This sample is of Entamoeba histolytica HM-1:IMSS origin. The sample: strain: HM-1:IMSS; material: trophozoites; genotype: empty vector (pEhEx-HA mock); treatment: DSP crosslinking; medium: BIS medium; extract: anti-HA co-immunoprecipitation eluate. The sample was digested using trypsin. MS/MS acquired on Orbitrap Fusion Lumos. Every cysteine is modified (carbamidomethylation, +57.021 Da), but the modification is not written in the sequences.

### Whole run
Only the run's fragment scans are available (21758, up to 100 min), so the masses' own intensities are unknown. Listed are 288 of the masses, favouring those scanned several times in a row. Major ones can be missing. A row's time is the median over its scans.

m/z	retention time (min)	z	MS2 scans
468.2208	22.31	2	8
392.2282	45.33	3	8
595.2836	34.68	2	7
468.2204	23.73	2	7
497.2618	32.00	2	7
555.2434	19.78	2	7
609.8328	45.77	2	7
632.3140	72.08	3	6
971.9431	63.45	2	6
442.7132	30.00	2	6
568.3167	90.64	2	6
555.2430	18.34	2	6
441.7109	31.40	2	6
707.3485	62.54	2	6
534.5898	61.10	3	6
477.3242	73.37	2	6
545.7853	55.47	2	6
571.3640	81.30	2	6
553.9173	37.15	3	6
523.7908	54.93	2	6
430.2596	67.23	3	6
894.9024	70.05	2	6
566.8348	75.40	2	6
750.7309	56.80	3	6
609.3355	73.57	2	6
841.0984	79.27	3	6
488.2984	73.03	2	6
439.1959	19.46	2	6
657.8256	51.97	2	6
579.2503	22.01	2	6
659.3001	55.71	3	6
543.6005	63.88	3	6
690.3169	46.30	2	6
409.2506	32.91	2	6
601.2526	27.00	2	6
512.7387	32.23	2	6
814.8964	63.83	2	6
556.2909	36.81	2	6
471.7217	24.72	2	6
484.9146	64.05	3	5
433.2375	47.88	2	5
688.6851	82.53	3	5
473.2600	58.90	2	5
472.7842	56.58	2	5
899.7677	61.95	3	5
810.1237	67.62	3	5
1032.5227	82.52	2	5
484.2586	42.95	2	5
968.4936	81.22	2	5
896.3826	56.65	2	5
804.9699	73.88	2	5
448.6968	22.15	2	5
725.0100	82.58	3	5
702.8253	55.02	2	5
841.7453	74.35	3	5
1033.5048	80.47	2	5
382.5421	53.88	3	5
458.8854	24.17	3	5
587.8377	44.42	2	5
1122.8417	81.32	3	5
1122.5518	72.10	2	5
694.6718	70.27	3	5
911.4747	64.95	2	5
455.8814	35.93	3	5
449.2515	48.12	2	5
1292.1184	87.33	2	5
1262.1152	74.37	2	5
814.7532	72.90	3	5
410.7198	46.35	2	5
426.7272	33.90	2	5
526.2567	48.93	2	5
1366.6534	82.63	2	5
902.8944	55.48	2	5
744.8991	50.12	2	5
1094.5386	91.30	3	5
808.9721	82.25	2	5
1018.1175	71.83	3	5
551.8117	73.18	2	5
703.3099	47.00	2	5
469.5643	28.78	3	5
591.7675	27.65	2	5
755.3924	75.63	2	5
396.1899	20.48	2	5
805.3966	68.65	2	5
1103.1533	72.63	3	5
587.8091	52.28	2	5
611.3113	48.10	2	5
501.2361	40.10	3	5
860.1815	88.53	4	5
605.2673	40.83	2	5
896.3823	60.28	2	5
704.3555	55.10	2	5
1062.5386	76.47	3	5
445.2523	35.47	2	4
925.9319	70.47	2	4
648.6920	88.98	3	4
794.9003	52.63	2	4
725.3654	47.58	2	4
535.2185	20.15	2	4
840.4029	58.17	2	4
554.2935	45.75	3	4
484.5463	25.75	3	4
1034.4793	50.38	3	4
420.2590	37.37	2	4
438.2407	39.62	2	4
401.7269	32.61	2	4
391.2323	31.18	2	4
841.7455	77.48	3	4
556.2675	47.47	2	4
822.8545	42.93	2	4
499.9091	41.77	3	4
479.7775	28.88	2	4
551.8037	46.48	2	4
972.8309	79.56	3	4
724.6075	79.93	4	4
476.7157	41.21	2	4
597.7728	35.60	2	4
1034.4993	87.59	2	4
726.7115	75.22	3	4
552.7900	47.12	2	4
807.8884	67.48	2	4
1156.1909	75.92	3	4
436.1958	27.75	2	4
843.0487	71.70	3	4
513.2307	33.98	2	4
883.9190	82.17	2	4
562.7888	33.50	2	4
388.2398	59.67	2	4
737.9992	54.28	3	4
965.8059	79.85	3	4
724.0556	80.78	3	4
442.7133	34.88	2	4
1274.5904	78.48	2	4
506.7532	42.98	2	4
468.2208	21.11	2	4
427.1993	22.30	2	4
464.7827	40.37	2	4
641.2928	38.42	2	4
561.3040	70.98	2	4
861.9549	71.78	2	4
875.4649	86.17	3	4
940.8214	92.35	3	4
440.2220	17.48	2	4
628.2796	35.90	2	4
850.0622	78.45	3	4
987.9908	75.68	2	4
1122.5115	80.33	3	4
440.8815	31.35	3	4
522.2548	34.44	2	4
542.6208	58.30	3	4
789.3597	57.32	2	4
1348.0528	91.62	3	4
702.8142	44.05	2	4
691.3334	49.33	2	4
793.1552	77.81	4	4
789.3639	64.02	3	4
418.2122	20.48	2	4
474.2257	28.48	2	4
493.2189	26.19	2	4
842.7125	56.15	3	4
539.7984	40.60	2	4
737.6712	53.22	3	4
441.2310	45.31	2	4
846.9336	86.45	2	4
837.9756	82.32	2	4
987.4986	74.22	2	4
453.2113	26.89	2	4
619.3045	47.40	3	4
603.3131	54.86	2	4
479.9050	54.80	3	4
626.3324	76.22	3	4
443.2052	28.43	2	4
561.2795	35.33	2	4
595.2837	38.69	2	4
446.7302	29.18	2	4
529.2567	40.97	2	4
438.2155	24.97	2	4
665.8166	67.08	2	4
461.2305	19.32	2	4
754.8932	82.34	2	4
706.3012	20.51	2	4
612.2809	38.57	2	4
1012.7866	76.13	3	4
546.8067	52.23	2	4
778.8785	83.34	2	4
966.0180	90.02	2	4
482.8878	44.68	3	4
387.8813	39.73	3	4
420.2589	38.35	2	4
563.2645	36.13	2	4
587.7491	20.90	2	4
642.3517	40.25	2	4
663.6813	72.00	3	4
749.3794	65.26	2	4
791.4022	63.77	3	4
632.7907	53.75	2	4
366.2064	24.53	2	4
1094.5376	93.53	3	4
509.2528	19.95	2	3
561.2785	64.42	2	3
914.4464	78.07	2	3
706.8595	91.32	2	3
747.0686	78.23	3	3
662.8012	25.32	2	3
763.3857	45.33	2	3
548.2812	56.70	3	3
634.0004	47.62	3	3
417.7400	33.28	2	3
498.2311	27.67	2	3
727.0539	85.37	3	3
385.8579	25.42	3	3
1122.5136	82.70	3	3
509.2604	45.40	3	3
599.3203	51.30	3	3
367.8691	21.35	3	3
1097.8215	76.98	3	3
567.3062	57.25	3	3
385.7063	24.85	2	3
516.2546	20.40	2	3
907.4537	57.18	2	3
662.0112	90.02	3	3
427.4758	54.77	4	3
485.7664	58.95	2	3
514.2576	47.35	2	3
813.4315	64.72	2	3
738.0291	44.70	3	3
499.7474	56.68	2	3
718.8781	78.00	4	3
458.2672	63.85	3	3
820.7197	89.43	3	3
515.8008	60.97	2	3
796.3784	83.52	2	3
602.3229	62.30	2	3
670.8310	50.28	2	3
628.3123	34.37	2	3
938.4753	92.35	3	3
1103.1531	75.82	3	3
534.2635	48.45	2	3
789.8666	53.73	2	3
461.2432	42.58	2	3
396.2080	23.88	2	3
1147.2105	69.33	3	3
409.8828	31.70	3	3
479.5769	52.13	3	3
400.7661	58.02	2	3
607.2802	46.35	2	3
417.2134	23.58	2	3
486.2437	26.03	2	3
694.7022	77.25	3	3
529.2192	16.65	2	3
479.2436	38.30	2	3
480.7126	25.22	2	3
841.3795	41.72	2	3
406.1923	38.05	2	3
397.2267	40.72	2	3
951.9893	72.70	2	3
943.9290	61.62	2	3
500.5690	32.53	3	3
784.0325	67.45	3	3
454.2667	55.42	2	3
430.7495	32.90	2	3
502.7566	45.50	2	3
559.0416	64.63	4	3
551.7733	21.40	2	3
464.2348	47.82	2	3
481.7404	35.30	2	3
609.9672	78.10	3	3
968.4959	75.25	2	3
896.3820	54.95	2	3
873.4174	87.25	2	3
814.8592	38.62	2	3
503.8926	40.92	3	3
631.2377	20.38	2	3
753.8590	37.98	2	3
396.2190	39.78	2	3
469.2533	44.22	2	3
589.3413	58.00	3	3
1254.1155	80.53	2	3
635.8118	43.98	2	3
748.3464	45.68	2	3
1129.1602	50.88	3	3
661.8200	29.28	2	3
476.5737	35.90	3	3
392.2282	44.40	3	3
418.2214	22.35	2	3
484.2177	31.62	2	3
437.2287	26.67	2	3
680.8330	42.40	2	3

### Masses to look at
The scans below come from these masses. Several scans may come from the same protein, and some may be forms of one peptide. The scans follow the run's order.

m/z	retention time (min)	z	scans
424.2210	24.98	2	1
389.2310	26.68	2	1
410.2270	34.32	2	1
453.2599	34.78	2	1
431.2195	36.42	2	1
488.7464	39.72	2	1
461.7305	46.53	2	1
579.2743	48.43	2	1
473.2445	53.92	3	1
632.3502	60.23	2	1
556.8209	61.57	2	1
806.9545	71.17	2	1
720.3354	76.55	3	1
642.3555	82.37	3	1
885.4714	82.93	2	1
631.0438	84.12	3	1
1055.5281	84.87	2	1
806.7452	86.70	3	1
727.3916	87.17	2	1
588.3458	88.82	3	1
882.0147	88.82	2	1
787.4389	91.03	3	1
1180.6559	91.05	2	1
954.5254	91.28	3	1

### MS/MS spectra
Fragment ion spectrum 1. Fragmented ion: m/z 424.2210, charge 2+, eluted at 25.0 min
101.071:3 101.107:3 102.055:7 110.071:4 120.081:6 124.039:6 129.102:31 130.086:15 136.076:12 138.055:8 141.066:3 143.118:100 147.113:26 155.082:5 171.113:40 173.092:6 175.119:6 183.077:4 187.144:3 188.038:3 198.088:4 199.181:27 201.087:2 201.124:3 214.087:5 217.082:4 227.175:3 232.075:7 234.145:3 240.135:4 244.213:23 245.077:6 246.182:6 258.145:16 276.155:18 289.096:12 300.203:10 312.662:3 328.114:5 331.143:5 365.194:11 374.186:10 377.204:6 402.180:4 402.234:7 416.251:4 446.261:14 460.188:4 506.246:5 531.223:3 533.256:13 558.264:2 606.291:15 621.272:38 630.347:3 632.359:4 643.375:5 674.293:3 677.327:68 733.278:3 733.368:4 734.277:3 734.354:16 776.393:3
Interpretation: AVACGIEK - near certain
Annotation: 143.12 a2; 677.33 y6; 171.11 b2; 129.10 y1-H2O; 147.11 y1; 276.16 y2; 258.15 y2-H2O; 606.29 y5; 130.09 y1-NH3; 446.26 y4; 289.10 ACG internal; 374.19 a4; 232.08 AC internal; 102.06 imm E; 331.14 VAC internal; 402.18 b4; 460.19 CGIE internal; 776.39 y7; 101.11 imm K

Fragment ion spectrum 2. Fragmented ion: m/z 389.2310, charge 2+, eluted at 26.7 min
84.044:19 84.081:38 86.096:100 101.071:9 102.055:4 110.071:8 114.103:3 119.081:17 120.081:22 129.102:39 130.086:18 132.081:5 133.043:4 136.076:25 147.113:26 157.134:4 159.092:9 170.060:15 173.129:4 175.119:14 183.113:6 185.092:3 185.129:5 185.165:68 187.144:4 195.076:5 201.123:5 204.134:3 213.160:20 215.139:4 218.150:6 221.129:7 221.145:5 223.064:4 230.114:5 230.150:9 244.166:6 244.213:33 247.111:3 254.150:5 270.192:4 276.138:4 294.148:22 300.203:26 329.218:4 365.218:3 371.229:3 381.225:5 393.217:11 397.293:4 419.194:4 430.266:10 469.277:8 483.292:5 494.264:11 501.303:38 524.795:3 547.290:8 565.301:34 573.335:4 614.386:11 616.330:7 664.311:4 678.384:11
Interpretation: VLATVM[Oxidation]K - near certain
Annotation: 86.10 imm L/I; 185.17 a2; 129.10 y1-H2O; 84.08 imm K-NH3; 501.30 y5-CH4SO; 565.30 y5; 147.11 y1; 294.15 y2; 213.16 b2; 130.09 y1-NH3; 393.22 y3; 494.26 y4; 614.39 y6-CH4SO; 678.38 y6; 430.27 y4-CH4SO; 230.15 y2-CH4SO; 547.29 y5-H2O; 329.22 y3-CH4SO; 276.14 y2-H2O; 419.19 ATVM[Oxidation] internal

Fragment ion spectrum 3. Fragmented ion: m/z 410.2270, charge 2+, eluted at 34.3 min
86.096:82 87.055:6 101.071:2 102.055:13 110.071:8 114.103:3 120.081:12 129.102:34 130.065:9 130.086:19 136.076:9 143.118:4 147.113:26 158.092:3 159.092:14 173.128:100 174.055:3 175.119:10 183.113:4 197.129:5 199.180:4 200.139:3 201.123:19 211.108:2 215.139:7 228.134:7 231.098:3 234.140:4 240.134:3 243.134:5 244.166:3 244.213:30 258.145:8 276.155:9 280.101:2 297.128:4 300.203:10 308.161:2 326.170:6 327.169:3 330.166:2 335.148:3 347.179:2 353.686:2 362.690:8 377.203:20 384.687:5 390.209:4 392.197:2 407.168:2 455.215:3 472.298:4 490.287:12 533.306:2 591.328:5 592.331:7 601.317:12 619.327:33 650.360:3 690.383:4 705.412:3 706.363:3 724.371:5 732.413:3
Interpretation: SLEITEK - near certain
Annotation: 173.13 a2; 86.10 imm L/I; 129.10 y1-H2O; 619.33 y5; 147.11 y1; 377.20 y3; 130.09 y1-NH3; 201.12 b2; 102.06 imm E; 601.32 y5-H2O; 490.29 y4; 276.16 y2; 258.15 y2-H2O; 215.14 IT internal; 197.13 IT-H2O internal; 243.13 LE internal; 183.11 b2-H2O; 231.10 TE internal; 732.41 y6; 330.17 b3

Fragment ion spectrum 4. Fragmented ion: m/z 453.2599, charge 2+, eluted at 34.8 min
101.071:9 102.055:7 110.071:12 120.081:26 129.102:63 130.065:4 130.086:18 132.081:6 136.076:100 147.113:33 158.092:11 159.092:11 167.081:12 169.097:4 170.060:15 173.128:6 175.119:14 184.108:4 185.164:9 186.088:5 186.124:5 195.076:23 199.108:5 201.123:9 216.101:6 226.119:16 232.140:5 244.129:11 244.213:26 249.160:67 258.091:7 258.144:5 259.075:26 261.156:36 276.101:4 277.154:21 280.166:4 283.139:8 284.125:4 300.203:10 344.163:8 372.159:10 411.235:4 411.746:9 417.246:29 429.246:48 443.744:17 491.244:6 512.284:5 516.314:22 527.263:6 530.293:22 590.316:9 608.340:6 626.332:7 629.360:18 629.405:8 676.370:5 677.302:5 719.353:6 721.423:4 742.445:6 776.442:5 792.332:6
Interpretation: YLVTPANK - near certain
Annotation: 136.08 imm Y; 249.16 a2; 129.10 y1-H2O; 429.25 y4; 261.16 y2; 147.11 y1; 530.29 y5; 277.15 b2; 130.09 y1-NH3; 629.36 y6; 244.13 y2-NH3; 158.09 AN-CO internal; 201.12 VT internal; 283.14 PAN internal; 742.45 y7; 173.13 VT-CO internal; 186.09 AN internal; 199.11 TP internal; 512.28 y5-H2O; 411.24 y4-H2O; 169.10 PA internal

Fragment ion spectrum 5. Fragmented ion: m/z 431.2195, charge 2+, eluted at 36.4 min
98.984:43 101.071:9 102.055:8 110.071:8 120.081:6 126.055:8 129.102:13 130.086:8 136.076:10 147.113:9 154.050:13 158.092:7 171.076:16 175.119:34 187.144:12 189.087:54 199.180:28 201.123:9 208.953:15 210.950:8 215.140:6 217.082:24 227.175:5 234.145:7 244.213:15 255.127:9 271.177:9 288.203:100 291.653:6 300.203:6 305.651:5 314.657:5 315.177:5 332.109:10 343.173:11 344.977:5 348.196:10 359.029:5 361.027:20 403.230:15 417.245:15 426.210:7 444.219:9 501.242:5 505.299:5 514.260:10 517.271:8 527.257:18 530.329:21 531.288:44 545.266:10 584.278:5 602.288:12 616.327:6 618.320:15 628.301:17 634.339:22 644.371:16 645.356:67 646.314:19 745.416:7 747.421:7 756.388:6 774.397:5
Interpretation: SEDIEIR - near certain
Annotation: 288.20 y2; 645.36 y5; 189.09 a2; 175.12 y1; 217.08 b2; 530.33 y4; 417.25 y3; 332.11 b3; 271.18 y2-NH3; 102.06 imm E; 158.09 y1-NH3; 756.39 y6-H2O; 774.40 y6
Probable co-eluting peptide: RGETTTIQDLR [z=3] - 343.17 b3; 403.23 y3; 444.22 b4; 531.29 y4; 545.27 b5; 644.37 y5; 646.31 b6; 745.42 y6

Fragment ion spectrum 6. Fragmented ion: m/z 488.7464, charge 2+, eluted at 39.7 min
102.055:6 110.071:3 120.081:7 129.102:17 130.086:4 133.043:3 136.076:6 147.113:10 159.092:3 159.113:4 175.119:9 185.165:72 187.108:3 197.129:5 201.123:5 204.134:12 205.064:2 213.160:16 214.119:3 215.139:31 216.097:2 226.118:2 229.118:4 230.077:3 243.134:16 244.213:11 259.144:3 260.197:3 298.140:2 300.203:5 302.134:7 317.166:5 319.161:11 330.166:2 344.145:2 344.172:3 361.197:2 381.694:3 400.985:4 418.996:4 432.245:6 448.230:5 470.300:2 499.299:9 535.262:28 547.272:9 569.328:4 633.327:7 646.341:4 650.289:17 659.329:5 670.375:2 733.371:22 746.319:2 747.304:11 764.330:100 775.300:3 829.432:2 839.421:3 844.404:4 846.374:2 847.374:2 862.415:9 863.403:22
Interpretation: LVNDSSWR - near certain
Annotation: 764.33 y6; 185.17 a2; 535.26 y4; 863.40 y7; 650.29 y5; 213.16 b2; 747.30 y6-NH3; 175.12 y1; 448.23 y3; 159.09 imm W; 230.08 ND internal; 344.17 y2-NH3; 214.12 VN internal; 746.32 y6-H2O; 847.37 y7-NH3+i; 361.20 y2; 846.37 y7-NH3

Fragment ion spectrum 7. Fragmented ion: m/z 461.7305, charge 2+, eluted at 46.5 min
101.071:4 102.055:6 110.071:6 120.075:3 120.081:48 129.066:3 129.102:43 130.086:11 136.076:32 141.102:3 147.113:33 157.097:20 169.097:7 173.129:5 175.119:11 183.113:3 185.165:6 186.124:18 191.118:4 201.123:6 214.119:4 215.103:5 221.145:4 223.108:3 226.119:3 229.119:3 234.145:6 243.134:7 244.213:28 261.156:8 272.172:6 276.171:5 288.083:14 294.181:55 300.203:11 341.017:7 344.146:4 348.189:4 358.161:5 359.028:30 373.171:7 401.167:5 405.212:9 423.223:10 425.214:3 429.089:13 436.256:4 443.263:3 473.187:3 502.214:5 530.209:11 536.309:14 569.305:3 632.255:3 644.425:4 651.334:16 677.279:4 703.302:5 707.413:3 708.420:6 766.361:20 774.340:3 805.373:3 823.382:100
Interpretation: VGDDLEFK - near certain
Annotation: 823.38 y7; 294.18 y2; 120.08 imm F; 129.10 a2; 147.11 y1; 157.10 b2; 766.36 y6; 651.33 y5; 288.08 GDD internal; 536.31 y4; 130.09 y1-NH3; 423.22 y3; 405.21 y3-H2O; 243.13 LE internal; 201.12 DL-CO internal; 102.06 imm E; 358.16 DLE internal; 401.17 GDDL internal; 276.17 y2-H2O; 344.15 DDL internal; 473.19 DDLE internal; 229.12 DL internal; 805.37 y7-H2O

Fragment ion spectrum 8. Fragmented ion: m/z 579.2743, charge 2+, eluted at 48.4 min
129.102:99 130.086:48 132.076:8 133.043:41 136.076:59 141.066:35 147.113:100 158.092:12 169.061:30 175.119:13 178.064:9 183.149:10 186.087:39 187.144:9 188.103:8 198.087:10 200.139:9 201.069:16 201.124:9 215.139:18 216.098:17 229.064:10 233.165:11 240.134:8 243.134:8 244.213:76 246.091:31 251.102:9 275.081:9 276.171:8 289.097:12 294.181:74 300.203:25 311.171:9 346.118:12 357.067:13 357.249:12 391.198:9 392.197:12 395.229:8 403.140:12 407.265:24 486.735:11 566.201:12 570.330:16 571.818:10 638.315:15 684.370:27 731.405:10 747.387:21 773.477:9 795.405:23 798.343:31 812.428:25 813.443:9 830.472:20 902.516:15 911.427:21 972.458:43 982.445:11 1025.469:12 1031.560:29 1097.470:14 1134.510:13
Interpretation: ANCQNYLFK - near certain
Annotation: 147.11 y1; 129.10 y1-H2O; 294.18 y2; 136.08 imm Y; 130.09 y1-NH3; 972.46 y7; 133.04 imm C(cam); 186.09 b2; 169.06 b2-NH3; 684.37 y5; 812.43 y6; 407.27 y3; 795.41 y6-NH3; 570.33 y4; 346.12 b3; 566.20 CQNY internal; 158.09 a2; 403.14 NCQ internal; 486.74 y7²⁺; 391.20 NYL internal; 276.17 y2-H2O

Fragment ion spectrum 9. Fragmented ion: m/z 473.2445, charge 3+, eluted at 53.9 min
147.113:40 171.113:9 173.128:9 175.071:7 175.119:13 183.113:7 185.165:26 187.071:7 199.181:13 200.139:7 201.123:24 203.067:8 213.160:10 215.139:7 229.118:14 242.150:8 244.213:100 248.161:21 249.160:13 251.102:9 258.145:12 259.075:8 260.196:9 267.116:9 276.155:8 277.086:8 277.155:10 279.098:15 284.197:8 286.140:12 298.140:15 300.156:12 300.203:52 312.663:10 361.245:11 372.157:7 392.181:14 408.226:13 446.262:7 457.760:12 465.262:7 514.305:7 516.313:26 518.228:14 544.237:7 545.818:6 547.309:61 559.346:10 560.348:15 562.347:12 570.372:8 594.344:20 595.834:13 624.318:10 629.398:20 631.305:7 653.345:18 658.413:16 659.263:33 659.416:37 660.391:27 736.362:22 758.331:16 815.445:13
Interpretation: NDKDADVLGELTK - near certain
Annotation: 547.31 y5; 147.11 y1; 659.26 b6; 660.39 y6; 248.16 y2; 758.33 b7; 300.16 LGE internal; 286.14 ADV internal; 361.25 y3; 544.24 b5

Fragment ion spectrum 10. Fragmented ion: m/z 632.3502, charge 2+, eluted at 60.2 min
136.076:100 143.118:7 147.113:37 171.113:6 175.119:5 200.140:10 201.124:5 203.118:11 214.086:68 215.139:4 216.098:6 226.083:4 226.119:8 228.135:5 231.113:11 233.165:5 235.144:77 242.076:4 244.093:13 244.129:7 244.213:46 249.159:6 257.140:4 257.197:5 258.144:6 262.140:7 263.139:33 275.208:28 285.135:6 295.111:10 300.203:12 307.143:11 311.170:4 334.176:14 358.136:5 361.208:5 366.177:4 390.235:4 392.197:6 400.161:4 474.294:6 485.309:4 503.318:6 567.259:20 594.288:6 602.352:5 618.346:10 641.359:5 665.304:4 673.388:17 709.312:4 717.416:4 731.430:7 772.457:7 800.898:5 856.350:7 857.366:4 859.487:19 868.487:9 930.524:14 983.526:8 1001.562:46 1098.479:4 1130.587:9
Interpretation: YVAASVAQLVDK - near certain
Annotation: 136.08 imm Y; 235.14 a2; 1001.56 y10; 147.11 y1; 263.14 b2; 859.49 y8; 673.39 y6; 930.52 y9; 334.18 b3; 244.13 y2-H2O; 262.14 y2; 772.46 y7; 143.12 VA-CO internal; 474.29 y4; 171.11 VA internal; 258.14 ASV internal; 602.35 y5; 361.21 y3

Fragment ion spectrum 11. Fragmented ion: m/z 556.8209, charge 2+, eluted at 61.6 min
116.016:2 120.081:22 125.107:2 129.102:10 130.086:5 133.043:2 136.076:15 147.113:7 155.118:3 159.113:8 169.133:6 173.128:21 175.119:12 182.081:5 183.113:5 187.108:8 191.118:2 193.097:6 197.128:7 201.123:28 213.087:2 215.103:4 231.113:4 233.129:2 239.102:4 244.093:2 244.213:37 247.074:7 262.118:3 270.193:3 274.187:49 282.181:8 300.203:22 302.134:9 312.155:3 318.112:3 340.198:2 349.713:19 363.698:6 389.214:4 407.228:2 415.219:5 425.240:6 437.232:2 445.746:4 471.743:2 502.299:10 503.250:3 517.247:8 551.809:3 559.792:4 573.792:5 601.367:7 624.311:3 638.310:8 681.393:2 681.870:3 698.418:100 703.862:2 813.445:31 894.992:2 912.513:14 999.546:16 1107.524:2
Interpretation: LSVDPVIDVR - near certain
Annotation: 698.42 y6; 274.19 y2; 813.45 y7; 201.12 b2; 173.13 a2; 349.71 y6²⁺; 999.55 y9; 912.51 y8; 175.12 y1; 502.30 y4; 302.13 SVD internal; 282.18 b3-H2O; 187.11 SV internal; 159.11 SV-CO internal; 197.13 PV internal; 601.37 y5; 169.13 PV-CO internal; 425.24 DPVI internal; 183.11 b2-H2O; 415.22 b4; 215.10 VD internal; 389.21 y3; 312.16 VDP internal; 407.23 y7²⁺; 681.39 y6-NH3; 213.09 DP internal

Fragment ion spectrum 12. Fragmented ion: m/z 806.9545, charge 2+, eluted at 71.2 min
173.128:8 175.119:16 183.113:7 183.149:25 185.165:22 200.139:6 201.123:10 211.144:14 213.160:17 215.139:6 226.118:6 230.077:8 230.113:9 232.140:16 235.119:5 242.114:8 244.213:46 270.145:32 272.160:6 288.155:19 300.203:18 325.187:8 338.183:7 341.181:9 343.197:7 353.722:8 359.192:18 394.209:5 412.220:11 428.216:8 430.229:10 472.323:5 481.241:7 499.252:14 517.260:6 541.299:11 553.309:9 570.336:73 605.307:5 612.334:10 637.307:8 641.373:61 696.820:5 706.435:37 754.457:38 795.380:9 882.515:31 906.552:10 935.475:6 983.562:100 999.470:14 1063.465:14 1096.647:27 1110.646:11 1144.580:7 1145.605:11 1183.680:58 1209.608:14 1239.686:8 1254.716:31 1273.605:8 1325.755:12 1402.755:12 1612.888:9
Interpretation: SSLAASITQIAPQIGR - near certain
Annotation: 983.56 y9; 570.34 y5; 641.37 y6; 1183.68 y11; 754.46 y7; 270.15 b3-H2O; 1254.72 y12; 882.52 y8; 1096.65 y10; 288.16 b3; 359.19 b4; 175.12 y1; 232.14 y2; 499.25 b6-H2O; 1325.76 y13; 412.22 b5-H2O; 430.23 b5; 201.12 SL internal; 612.33 b7-H2O; 553.31 y5-NH3; 341.18 b4-H2O; 230.11 TQ internal; 325.19 ITQ-H2O internal; 173.13 SL-CO internal; 343.20 ITQ internal; 183.11 SL-H2O internal; 215.14 IT internal; 517.26 b6; 226.12 PQ internal; 272.16 SLA internal

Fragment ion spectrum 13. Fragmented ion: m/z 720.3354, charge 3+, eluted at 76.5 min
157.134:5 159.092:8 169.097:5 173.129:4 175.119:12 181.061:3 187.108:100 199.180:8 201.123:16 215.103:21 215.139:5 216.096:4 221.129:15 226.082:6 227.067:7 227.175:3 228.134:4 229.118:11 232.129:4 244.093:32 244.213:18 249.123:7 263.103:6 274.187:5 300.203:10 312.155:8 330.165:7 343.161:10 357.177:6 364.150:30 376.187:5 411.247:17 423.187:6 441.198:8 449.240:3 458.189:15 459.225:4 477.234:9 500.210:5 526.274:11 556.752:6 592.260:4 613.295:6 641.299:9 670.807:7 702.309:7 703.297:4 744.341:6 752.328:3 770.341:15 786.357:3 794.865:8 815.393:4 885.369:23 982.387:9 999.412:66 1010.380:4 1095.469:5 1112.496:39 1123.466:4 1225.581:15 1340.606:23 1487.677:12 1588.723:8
Interpretation: DVQDITFDLLNDEDDHVR - near certain
Annotation: 187.11 a2; 999.41 y8; 1112.50 y9; 244.09 QD internal; 364.15 TFD internal; 1340.61 y11; 885.37 y7; 215.10 b2; 411.25 y3; 201.12 DI-CO internal; 458.19 b4; 1225.58 y10; 770.34 y6; 221.13 TF-CO internal; 175.12 y1; 1487.68 y12; 229.12 DI internal; 526.27 y4; 343.16 b3; 982.39 y8-NH3; 641.30 y5; 477.23 DITF internal; 312.16 DIT-H2O internal; 1588.72 y13; 794.87 y13²⁺; 199.18 LL-CO internal; 670.81 y11²⁺; 249.12 TF internal; 330.17 DIT internal; 613.30 y10²⁺; 263.10 FD internal; 556.75 y9²⁺; 357.18 QDI internal; 744.34 y12²⁺; 274.19 y2; 376.19 FDL internal; 1095.47 y9-NH3; 215.14 IT internal; 500.21 y8²⁺; 228.13 VQ internal; 216.10 QD-CO internal; 786.36 y13-NH3²⁺; 227.18 LL internal; 752.33 y6-H2O

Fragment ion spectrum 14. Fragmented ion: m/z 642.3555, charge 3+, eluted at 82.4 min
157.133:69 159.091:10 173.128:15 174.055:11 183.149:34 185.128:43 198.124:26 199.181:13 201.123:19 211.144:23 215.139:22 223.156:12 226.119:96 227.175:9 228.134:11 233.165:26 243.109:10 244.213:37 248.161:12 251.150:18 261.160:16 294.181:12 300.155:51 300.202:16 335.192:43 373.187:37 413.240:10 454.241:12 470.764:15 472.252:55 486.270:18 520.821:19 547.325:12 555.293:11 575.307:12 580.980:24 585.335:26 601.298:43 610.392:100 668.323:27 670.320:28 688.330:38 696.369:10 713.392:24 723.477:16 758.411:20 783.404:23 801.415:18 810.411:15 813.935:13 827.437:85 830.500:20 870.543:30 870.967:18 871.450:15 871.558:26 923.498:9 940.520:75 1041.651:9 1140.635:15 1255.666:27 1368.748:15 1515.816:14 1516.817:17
Interpretation: IAPQFLDSILNQIHSTK - near certain
Annotation: 827.44 y7; 940.52 y8; 157.13 a2; 472.25 y4; 335.19 y3; 185.13 b2; 601.30 PQFLD internal; 688.33 PQFLDS internal; 373.19 PQF internal; 1255.67 y11; 585.34 y5; 580.98 y15³⁺; 713.39 y6; 758.41 y13²⁺; 870.97 y15²⁺; 486.27 PQFL internal; 1516.82 y13+i; 470.76 y8²⁺; 810.41 y7-NH3; 1368.75 y12; 1140.64 y10; 1515.82 y13; 813.94 y14-NH3²⁺; 248.16 y2; 454.24 y4-H2O; 696.37 y6-NH3; 923.50 y8-NH3

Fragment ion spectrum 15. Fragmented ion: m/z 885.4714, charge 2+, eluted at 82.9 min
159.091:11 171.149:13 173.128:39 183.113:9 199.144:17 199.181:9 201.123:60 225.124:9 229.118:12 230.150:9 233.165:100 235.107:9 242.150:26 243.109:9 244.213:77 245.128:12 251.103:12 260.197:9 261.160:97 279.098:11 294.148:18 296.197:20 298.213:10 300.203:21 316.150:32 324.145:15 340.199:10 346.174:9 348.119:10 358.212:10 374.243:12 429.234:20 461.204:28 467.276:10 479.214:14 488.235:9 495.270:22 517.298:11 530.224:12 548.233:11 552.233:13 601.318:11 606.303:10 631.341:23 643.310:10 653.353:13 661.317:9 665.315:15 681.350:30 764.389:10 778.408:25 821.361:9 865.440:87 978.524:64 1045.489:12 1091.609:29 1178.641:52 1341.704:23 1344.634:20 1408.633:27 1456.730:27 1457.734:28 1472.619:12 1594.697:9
Interpretation: LSIDYSLLSFNQELK - near certain
Annotation: 865.44 y7; 978.52 y8; 201.12 b2; 1178.64 y10; 173.13 a2; 316.15 SID internal; 1091.61 y9; 1457.73 y12+i; 1456.73 y12; 778.41 y6; 1341.70 y11; 631.34 y5; 296.20 b3-H2O; 429.23 b4; 479.21 SIDY internal; 517.30 y4; 661.32 b6-H2O; 260.20 y2; 183.11 b2-H2O

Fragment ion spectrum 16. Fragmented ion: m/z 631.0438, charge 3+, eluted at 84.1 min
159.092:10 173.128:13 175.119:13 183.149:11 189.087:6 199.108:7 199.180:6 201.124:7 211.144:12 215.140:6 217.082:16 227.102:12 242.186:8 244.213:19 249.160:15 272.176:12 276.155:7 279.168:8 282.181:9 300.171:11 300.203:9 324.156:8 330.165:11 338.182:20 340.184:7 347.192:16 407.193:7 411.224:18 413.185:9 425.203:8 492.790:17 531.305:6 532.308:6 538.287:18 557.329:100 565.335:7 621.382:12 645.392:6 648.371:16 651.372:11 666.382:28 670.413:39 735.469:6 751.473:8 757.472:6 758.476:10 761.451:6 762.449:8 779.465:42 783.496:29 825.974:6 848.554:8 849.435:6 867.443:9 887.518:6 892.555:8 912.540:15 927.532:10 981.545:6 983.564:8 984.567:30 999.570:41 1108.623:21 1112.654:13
Interpretation: KIPPETIISEILPLAEK - near certain
Annotation: 557.33 y5; 779.47 b7; 999.57 y9; 670.41 y6; 783.50 y7; 666.38 b6; 1108.62 b10; 411.22 PLAE internal; 538.29 PPETI internal; 648.37 b6-H2O; 347.19 y3; 217.08 SE internal; 912.54 y8; 173.13 IS-CO internal; 1112.65 y10; 227.10 PE internal; 211.14 IP internal; 651.37 PPETII internal; 330.17 y3-NH3; 183.15 IP-CO internal; 282.18 PLA internal; 892.56 b8; 279.17 y5²⁺; 425.20 PPET internal; 242.19 b2; 324.16 PPE internal; 751.47 a7; 199.11 PE-CO internal; 201.12 IS internal; 276.16 y2; 565.34 b5; 189.09 SE-CO internal; 761.45 b7-H2O; 215.14 TI internal

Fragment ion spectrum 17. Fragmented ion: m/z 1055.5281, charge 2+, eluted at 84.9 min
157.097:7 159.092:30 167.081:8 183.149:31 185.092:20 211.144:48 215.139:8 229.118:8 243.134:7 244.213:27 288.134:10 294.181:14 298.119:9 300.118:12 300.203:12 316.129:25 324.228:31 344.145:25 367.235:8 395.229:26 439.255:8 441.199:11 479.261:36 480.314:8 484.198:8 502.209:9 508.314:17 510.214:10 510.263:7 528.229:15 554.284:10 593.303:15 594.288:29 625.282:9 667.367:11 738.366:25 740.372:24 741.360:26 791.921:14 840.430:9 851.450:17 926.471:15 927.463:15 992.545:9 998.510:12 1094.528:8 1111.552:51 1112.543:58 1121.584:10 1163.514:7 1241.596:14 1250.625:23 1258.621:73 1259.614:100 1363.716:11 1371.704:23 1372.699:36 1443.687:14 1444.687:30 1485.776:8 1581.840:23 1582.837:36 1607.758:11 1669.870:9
Interpretation: LDDPSPLIFGGASVFN[Deamidated]GQFK - very likely
Annotation: 1259.61 y12; 211.14 PL internal; 479.26 y4; 1372.70 y13; 1582.84 y15; 324.23 PLI internal; 183.15 PL-CO internal; 594.29 y5; 395.23 PSPL internal; 741.36 y6; 344.15 b3; 738.37 b7; 185.09 PS internal; 508.31 PSPLI internal; 851.45 b8; 927.46 y8; 528.23 b5; 1241.60 y12-H2O; 791.92 y15²⁺; 294.18 y2; 998.51 b9; 300.12 DPS internal; 441.20 b4; 510.21 b5-H2O; 840.43 y7; 1669.87 y16; 625.28 b6; 1094.53 y11-H2O; 229.12 b2; 167.08 PS-H2O internal; 1485.78 y14; 157.10 PS-CO internal

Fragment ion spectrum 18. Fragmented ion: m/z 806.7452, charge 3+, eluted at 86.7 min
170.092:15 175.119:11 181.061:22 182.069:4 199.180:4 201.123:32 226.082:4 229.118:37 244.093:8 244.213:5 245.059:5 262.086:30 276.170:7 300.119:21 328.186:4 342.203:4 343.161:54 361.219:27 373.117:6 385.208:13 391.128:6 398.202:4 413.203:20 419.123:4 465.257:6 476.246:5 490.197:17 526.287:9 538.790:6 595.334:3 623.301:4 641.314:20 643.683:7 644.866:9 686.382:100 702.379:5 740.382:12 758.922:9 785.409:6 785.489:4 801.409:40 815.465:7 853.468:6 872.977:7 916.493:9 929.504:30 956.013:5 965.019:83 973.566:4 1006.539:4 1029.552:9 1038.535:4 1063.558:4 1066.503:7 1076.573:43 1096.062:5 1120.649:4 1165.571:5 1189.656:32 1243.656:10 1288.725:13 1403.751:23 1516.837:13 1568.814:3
Interpretation: VENM[Oxidation]PSDIIDVLFKDPIDSVR - near certain
Annotation: 686.38 y6; 965.02 y17²⁺; 343.16 b3; 1076.57 y9; 801.41 y7; 229.12 b2; 1189.66 y10; 201.12 a2; 929.50 y8; 262.09 NM[Oxidation] internal; 361.22 y3; 1403.75 y12; 300.12 PSD internal; 641.31 PSDIID internal; 413.20 PSDI internal; 490.20 b4; 1516.84 y13; 1288.73 y11; 175.12 y1; 758.92 y13²⁺; 644.87 y11²⁺; 916.49 y16²⁺; 526.29 PSDII internal; 244.09 EN internal; 872.98 y15²⁺; 815.47 y14²⁺; 1066.50 b10-CH4SO; 276.17 FK internal; 785.41 precursor-CH4SO³⁺; 538.79 y9²⁺; 391.13 ENM[Oxidation] internal; 465.26 y8²⁺; 373.12 ENM[Oxidation]-H2O internal; 1165.57 b11-CH4SO; 956.01 y17-H2O²⁺; 476.25 y4; 702.38 y12²⁺; 1038.54 y18²⁺; 226.08 EN-H2O internal; 342.20 DII internal; 328.19 IDV internal; 1006.54 y18-CH4SO²⁺; 595.33 y10²⁺

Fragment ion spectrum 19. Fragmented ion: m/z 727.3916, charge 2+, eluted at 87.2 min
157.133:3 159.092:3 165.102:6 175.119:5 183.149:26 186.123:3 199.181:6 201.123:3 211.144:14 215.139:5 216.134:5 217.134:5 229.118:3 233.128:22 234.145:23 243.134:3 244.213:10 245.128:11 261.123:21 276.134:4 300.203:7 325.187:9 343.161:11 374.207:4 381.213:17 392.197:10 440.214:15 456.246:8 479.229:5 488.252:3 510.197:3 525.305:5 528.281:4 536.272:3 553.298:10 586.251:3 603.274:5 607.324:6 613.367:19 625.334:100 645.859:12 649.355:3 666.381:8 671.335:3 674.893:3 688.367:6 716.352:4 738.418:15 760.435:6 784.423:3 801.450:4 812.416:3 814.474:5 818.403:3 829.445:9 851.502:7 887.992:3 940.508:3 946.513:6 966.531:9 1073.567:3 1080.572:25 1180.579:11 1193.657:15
Interpretation: YPLNDLIPFFSK - near certain
Annotation: 625.33 y5; 183.15 PL-CO internal; 1080.57 y9; 234.15 y2; 233.13 a2; 261.12 b2; 381.21 y3; 738.42 y6; 440.21 PLND internal; 1193.66 y10; 211.14 PL internal; 645.86 y11²⁺; 343.16 LND internal; 245.13 PF internal; 553.30 PLNDL internal; 392.20 PFF internal; 829.45 b7; 325.19 PLN internal; 966.53 y8; 666.38 PLNDLI internal; 456.25 LNDL internal; 851.50 y7; 607.32 y5-H2O; 479.23 PFFS internal; 217.13 PF-CO internal; 216.13 y2-H2O; 603.27 b5; 801.45 a7; 374.21 b3; 528.28 y4; 812.42 b7-NH3; 488.25 b4; 201.12 DL-CO internal; 229.12 DL internal; 1073.57 b9; 586.25 b5-NH3

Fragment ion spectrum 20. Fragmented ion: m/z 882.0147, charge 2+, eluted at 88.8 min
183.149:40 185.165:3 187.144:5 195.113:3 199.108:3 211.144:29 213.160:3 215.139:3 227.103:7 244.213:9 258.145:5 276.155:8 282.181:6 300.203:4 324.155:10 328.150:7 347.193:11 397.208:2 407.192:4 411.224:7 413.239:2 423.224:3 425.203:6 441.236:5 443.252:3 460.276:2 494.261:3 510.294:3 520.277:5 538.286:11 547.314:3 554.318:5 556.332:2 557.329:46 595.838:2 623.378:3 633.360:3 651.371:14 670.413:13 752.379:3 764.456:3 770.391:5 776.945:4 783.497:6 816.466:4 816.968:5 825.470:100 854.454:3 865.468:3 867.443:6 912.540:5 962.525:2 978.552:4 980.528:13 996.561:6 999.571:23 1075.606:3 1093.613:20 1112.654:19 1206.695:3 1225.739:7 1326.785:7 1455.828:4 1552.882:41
Against scan 16, the neutral mass is about 128.09 Da lighter. The peaks in common include that scan's y2, y3, y5, y6, y7, y8, y9 and y10. Shifted by that mass: scan 16's b6 to 538.29 (b5 here), b7 to 651.37 (b6 here), b8 to 764.46 (b7 here), b10 to 980.53 (b9 here).
Interpretation: IPPETIISEILPLAEK - near certain
Annotation: 825.47 y15²⁺; 557.33 y5; 1552.88 y14; 183.15 a2; 211.14 b2; 999.57 y9; 1093.61 b10; 1112.65 y10; 651.37 b6; 670.41 y6; 980.53 b9; 347.19 y3; 538.29 b5; 324.16 PPE internal; 276.16 y2; 328.15 PET internal; 227.10 PE internal; 1326.79 y12; 1225.74 y11; 411.22 PLAE internal; 282.18 PLA internal; 783.50 y7; 425.20 PPET internal; 520.28 b5-H2O; 258.15 y2-H2O; 441.24 PETI internal; 816.97 y15-H2O²⁺+i; 187.14 TI-CO internal; 912.54 y8; 554.32 PETII internal; 816.47 y15-H2O²⁺; 1455.83 y13; 776.95 y14²⁺; 195.11 PP internal; 623.38 a6; 510.29 a5; 199.11 PE-CO internal; 443.25 y4-NH3; 633.36 b6-H2O; 215.14 TI internal; 764.46 b7; 1075.61 b10-H2O; 1206.70 b11; 962.53 b9-H2O; 460.28 y4

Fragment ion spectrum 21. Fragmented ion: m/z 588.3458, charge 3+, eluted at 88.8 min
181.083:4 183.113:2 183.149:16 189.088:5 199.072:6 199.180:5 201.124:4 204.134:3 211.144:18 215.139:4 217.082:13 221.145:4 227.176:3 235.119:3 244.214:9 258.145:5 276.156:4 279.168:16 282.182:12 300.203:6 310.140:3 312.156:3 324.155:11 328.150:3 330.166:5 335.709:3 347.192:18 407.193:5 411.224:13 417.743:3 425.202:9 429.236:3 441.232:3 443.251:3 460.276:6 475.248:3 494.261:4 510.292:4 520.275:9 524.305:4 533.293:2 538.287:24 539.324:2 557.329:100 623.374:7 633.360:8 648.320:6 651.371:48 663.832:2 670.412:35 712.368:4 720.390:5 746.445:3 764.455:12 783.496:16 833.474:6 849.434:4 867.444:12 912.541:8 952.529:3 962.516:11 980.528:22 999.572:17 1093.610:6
Same neutral mass as scan 20, in a different charge state and at about the same time. The peaks in common include scan 20's y2, y3, y4, y5, y6, y7, y8 and y9.
Interpretation: IPPETIISEILPLAEK - near certain
Annotation: 557.33 y5; 651.37 b6; 670.41 y6; 538.29 b5; 980.53 b9; 347.19 y3; 211.14 b2; 999.57 y9; 279.17 y5²⁺; 783.50 y7; 183.15 a2; 217.08 SE internal; 411.22 PLAE internal; 282.18 PLA internal; 764.46 b7; 962.52 b9-H2O; 324.16 PPE internal; 425.20 PPET internal; 520.28 b5-H2O; 912.54 y8; 633.36 b6-H2O; 623.37 a6; 199.07 SE-H2O internal; 833.47 b8-H2O; 460.28 y4; 1093.61 b10; 199.18 II-CO internal; 189.09 SE-CO internal; 258.15 y2-H2O; 330.17 y3-NH3; 276.16 y2; 510.29 a5; 215.14 TI internal; 201.12 IS internal; 443.25 y4-NH3; 952.53 a9; 310.14 PET-H2O internal; 328.15 PET internal; 227.18 II internal; 746.45 b7-H2O; 441.23 PETI internal; 335.71 y6²⁺; 183.11 IS-H2O internal; 539.32 y5-H2O

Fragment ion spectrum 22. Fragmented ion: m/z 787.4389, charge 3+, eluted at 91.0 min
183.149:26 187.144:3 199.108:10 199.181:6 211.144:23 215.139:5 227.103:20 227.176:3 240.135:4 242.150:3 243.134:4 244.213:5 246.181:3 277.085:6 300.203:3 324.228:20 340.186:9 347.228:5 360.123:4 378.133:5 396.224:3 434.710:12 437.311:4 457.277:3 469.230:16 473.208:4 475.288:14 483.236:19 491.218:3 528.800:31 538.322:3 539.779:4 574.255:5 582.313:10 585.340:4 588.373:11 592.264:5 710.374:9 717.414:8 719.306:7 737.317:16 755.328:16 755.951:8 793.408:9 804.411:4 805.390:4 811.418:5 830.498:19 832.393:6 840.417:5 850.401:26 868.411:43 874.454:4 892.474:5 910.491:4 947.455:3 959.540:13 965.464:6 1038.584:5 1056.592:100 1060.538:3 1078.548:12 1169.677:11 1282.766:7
Interpretation: M[Oxidation]ETLTYLPILLPELEIQTVK - near certain
Annotation: 1056.59 y9; 868.41 b7; 528.80 y9²⁺; 183.15 LP-CO internal; 850.40 b7-H2O; 211.14 LP internal; 227.10 PE internal; 324.23 LPI internal; 830.50 y7; 755.33 b6; 737.32 b6-H2O; 469.23 PELE internal; 475.29 y4; 959.54 y8; 1078.55 b9; 1169.68 y10; 588.37 y5; 199.11 PE-CO internal; 582.31 PELEI internal; 710.37 PELEIQ internal; 340.19 LPE internal; 717.41 y6; 1282.77 y11; 277.09 b2; 199.18 IL-CO internal; 965.46 b8; 378.13 b3; 574.26 b5-H2O; 592.26 b5; 840.42 a7; 347.23 y3; 215.14 TL internal; 1038.58 y9-H2O; 243.13 EL internal; 360.12 b3-H2O; 804.41 b7-CH4SO; 585.34 y10²⁺; 437.31 LPIL internal; 473.21 b4-H2O; 457.28 y4-H2O; 242.15 IQ internal; 491.22 b4; 1060.54 b9-H2O; 246.18 y2; 947.46 b8-H2O; 187.14 TL-CO internal; 227.18 IL internal

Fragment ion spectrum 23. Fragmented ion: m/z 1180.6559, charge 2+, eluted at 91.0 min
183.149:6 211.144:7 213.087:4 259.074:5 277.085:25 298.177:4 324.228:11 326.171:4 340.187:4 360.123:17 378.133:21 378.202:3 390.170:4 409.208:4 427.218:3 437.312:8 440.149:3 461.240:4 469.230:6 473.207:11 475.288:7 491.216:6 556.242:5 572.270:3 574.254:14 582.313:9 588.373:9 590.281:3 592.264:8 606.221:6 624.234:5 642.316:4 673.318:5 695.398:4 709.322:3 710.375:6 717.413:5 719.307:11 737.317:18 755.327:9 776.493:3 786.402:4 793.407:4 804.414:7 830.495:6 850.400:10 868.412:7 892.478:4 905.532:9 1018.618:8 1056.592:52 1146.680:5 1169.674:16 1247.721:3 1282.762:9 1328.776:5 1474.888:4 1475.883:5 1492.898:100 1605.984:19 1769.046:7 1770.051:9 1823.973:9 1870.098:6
Same neutral mass as scan 22, at another charge and at about the same time. Recurring here: scan 22's b7, y4, y5, y6, y7, y9, y10 and y11.
Interpretation: M[Oxidation]ETLTYLPILLPELEIQTVK - near certain
Annotation: 1492.90 y13; 1056.59 y9; 277.09 b2; 378.13 b3; 1605.98 y14; 737.32 b6-H2O; 360.12 b3-H2O; 1169.67 y10; 574.25 b5-H2O; 473.21 b4-H2O; 324.23 LPI internal; 850.40 b7-H2O; 1770.05 y15+i; 1282.76 y11; 582.31 PELEI internal; 588.37 y5; 755.33 b6; 592.26 b5; 437.31 LPIL internal; 211.14 LP internal; 868.41 b7; 804.41 b7-CH4SO; 475.29 y4; 1769.05 y15; 183.15 LP-CO internal; 710.38 PELEIQ internal; 469.23 PELE internal; 830.50 y7; 491.22 b4; 1870.10 y16; 717.41 y6; 1475.88 y13-NH3; 259.07 b2-H2O; 340.19 LPE internal; 1474.89 y13-H2O; 213.09 b2-CH4SO; 378.20 LTY internal; 427.22 b4-CH4SO

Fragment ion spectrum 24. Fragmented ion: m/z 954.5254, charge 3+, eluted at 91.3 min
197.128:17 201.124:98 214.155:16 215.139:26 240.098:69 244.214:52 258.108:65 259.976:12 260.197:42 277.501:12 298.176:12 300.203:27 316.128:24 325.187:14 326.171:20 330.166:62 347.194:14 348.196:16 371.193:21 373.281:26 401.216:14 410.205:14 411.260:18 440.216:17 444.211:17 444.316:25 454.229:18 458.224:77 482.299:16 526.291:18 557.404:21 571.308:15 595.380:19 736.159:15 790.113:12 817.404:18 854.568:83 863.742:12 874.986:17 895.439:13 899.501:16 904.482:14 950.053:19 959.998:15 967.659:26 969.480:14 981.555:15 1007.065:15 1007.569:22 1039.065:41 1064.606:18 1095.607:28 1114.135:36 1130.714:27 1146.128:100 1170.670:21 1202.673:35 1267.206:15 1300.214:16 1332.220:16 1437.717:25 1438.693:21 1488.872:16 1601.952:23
Interpretation: SLEQITLDNVM[Oxidation]LDDKYLPSILALLK - near certain
Annotation: 1146.13 y20²⁺; 201.12 b2; 854.57 y8; 458.22 b4; 240.10 EQ-H2O internal; 258.11 EQ internal; 330.17 b3; 260.20 y2; 1039.07 y18²⁺; 1114.14 y20-CH4SO²⁺; 1202.67 y21²⁺; 1095.61 y19²⁺; 1130.71 y10; 215.14 IT internal; 373.28 y3; 967.66 y9; 444.32 y4; 1601.95 y14; 1007.57 y18-CH4SO²⁺+i; 371.19 LEQ internal; 557.40 y5; 1170.67 y21-CH4SO²⁺; 595.38 PSILAL internal; 411.26 LPSI internal; 197.13 IT-H2O internal; 444.21 TLDN internal; 440.22 b4-H2O; 1488.87 y13; 482.30 PSILA internal; 981.56 y17²⁺; 1007.07 y18-CH4SO²⁺; 571.31 b5; 298.18 LPS internal

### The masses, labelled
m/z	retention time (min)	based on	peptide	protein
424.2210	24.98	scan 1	AVACGIEK	HEAT repeat domain containing protein (C4M981)
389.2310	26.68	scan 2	VLATVM[Oxidation]K	HEAT repeat domain containing protein (C4M981)
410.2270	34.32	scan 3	SLEITEK	Leucine-rich repeat containing protein (C4M479)
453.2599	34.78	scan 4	YLVTPANK	Leucine-rich repeat containing protein (C4M479)
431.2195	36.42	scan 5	SEDIEIR	HEAT repeat domain containing protein (C4M981)
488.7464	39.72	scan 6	LVNDSSWR	HEAT repeat domain containing protein (C4M981)
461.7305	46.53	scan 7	VGDDLEFK	Leucine-rich repeat containing protein (C4M479)
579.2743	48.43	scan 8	ANCQNYLFK	HEAT repeat domain containing protein (C4M981)
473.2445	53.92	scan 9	NDKDADVLGELTK	HEAT repeat domain containing protein (C4M981)
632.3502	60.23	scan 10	YVAASVAQLVDK	Leucine-rich repeat containing protein (C4M479)
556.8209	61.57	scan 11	LSVDPVIDVR	HEAT repeat domain containing protein (C4M981)
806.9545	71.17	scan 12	SSLAASITQIAPQIGR	HEAT repeat domain containing protein (C4M981)
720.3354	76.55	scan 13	DVQDITFDLLNDEDDHVR	HEAT repeat domain containing protein (C4M981)
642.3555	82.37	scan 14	IAPQFLDSILNQIHSTK	Leucine-rich repeat containing protein (C4M479)
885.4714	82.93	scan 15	LSIDYSLLSFNQELK	Leucine-rich repeat containing protein (C4M479)
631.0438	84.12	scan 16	KIPPETIISEILPLAEK	HEAT repeat domain containing protein (C4M981)
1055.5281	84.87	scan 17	LDDPSPLIFGGASVFN[Deamidated]GQFK	Leucine-rich repeat containing protein (C4M479)
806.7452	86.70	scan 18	VENM[Oxidation]PSDIIDVLFKDPIDSVR	HEAT repeat domain containing protein (C4M981)
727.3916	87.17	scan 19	YPLNDLIPFFSK	Leucine-rich repeat containing protein (C4M479)
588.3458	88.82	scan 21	IPPETIISEILPLAEK	HEAT repeat domain containing protein (C4M981)
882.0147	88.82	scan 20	IPPETIISEILPLAEK	HEAT repeat domain containing protein (C4M981)
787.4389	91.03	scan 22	M[Oxidation]ETLTYLPILLPELEIQTVK	HEAT repeat domain containing protein (C4M981)
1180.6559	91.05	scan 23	M[Oxidation]ETLTYLPILLPELEIQTVK	HEAT repeat domain containing protein (C4M981)
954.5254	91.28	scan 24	SLEQITLDNVM[Oxidation]LDDKYLPSILALLK	Leucine-rich repeat containing protein (C4M479)

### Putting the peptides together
- Scans 1, 2, 5, 6, 8, 9, 11, 12, 13, 16, 18, 20, 21, 22 and 23: 13 peptides of HEAT repeat domain containing protein (EHI_124870, C4M981). These scans cover residues 15-41, 164-192, 246-263, 276-327, 364-378 and 527-539 of its 549 residues.
- Scans 3, 4, 7, 10, 14, 15, 17, 19 and 24: 9 peptides of Leucine-rich repeat containing protein (EHI_140310, C4M479). These scans cover residues 11-27, 52-71, 136-187, 254-273, 319-325 and 348-355 of its 663 residues.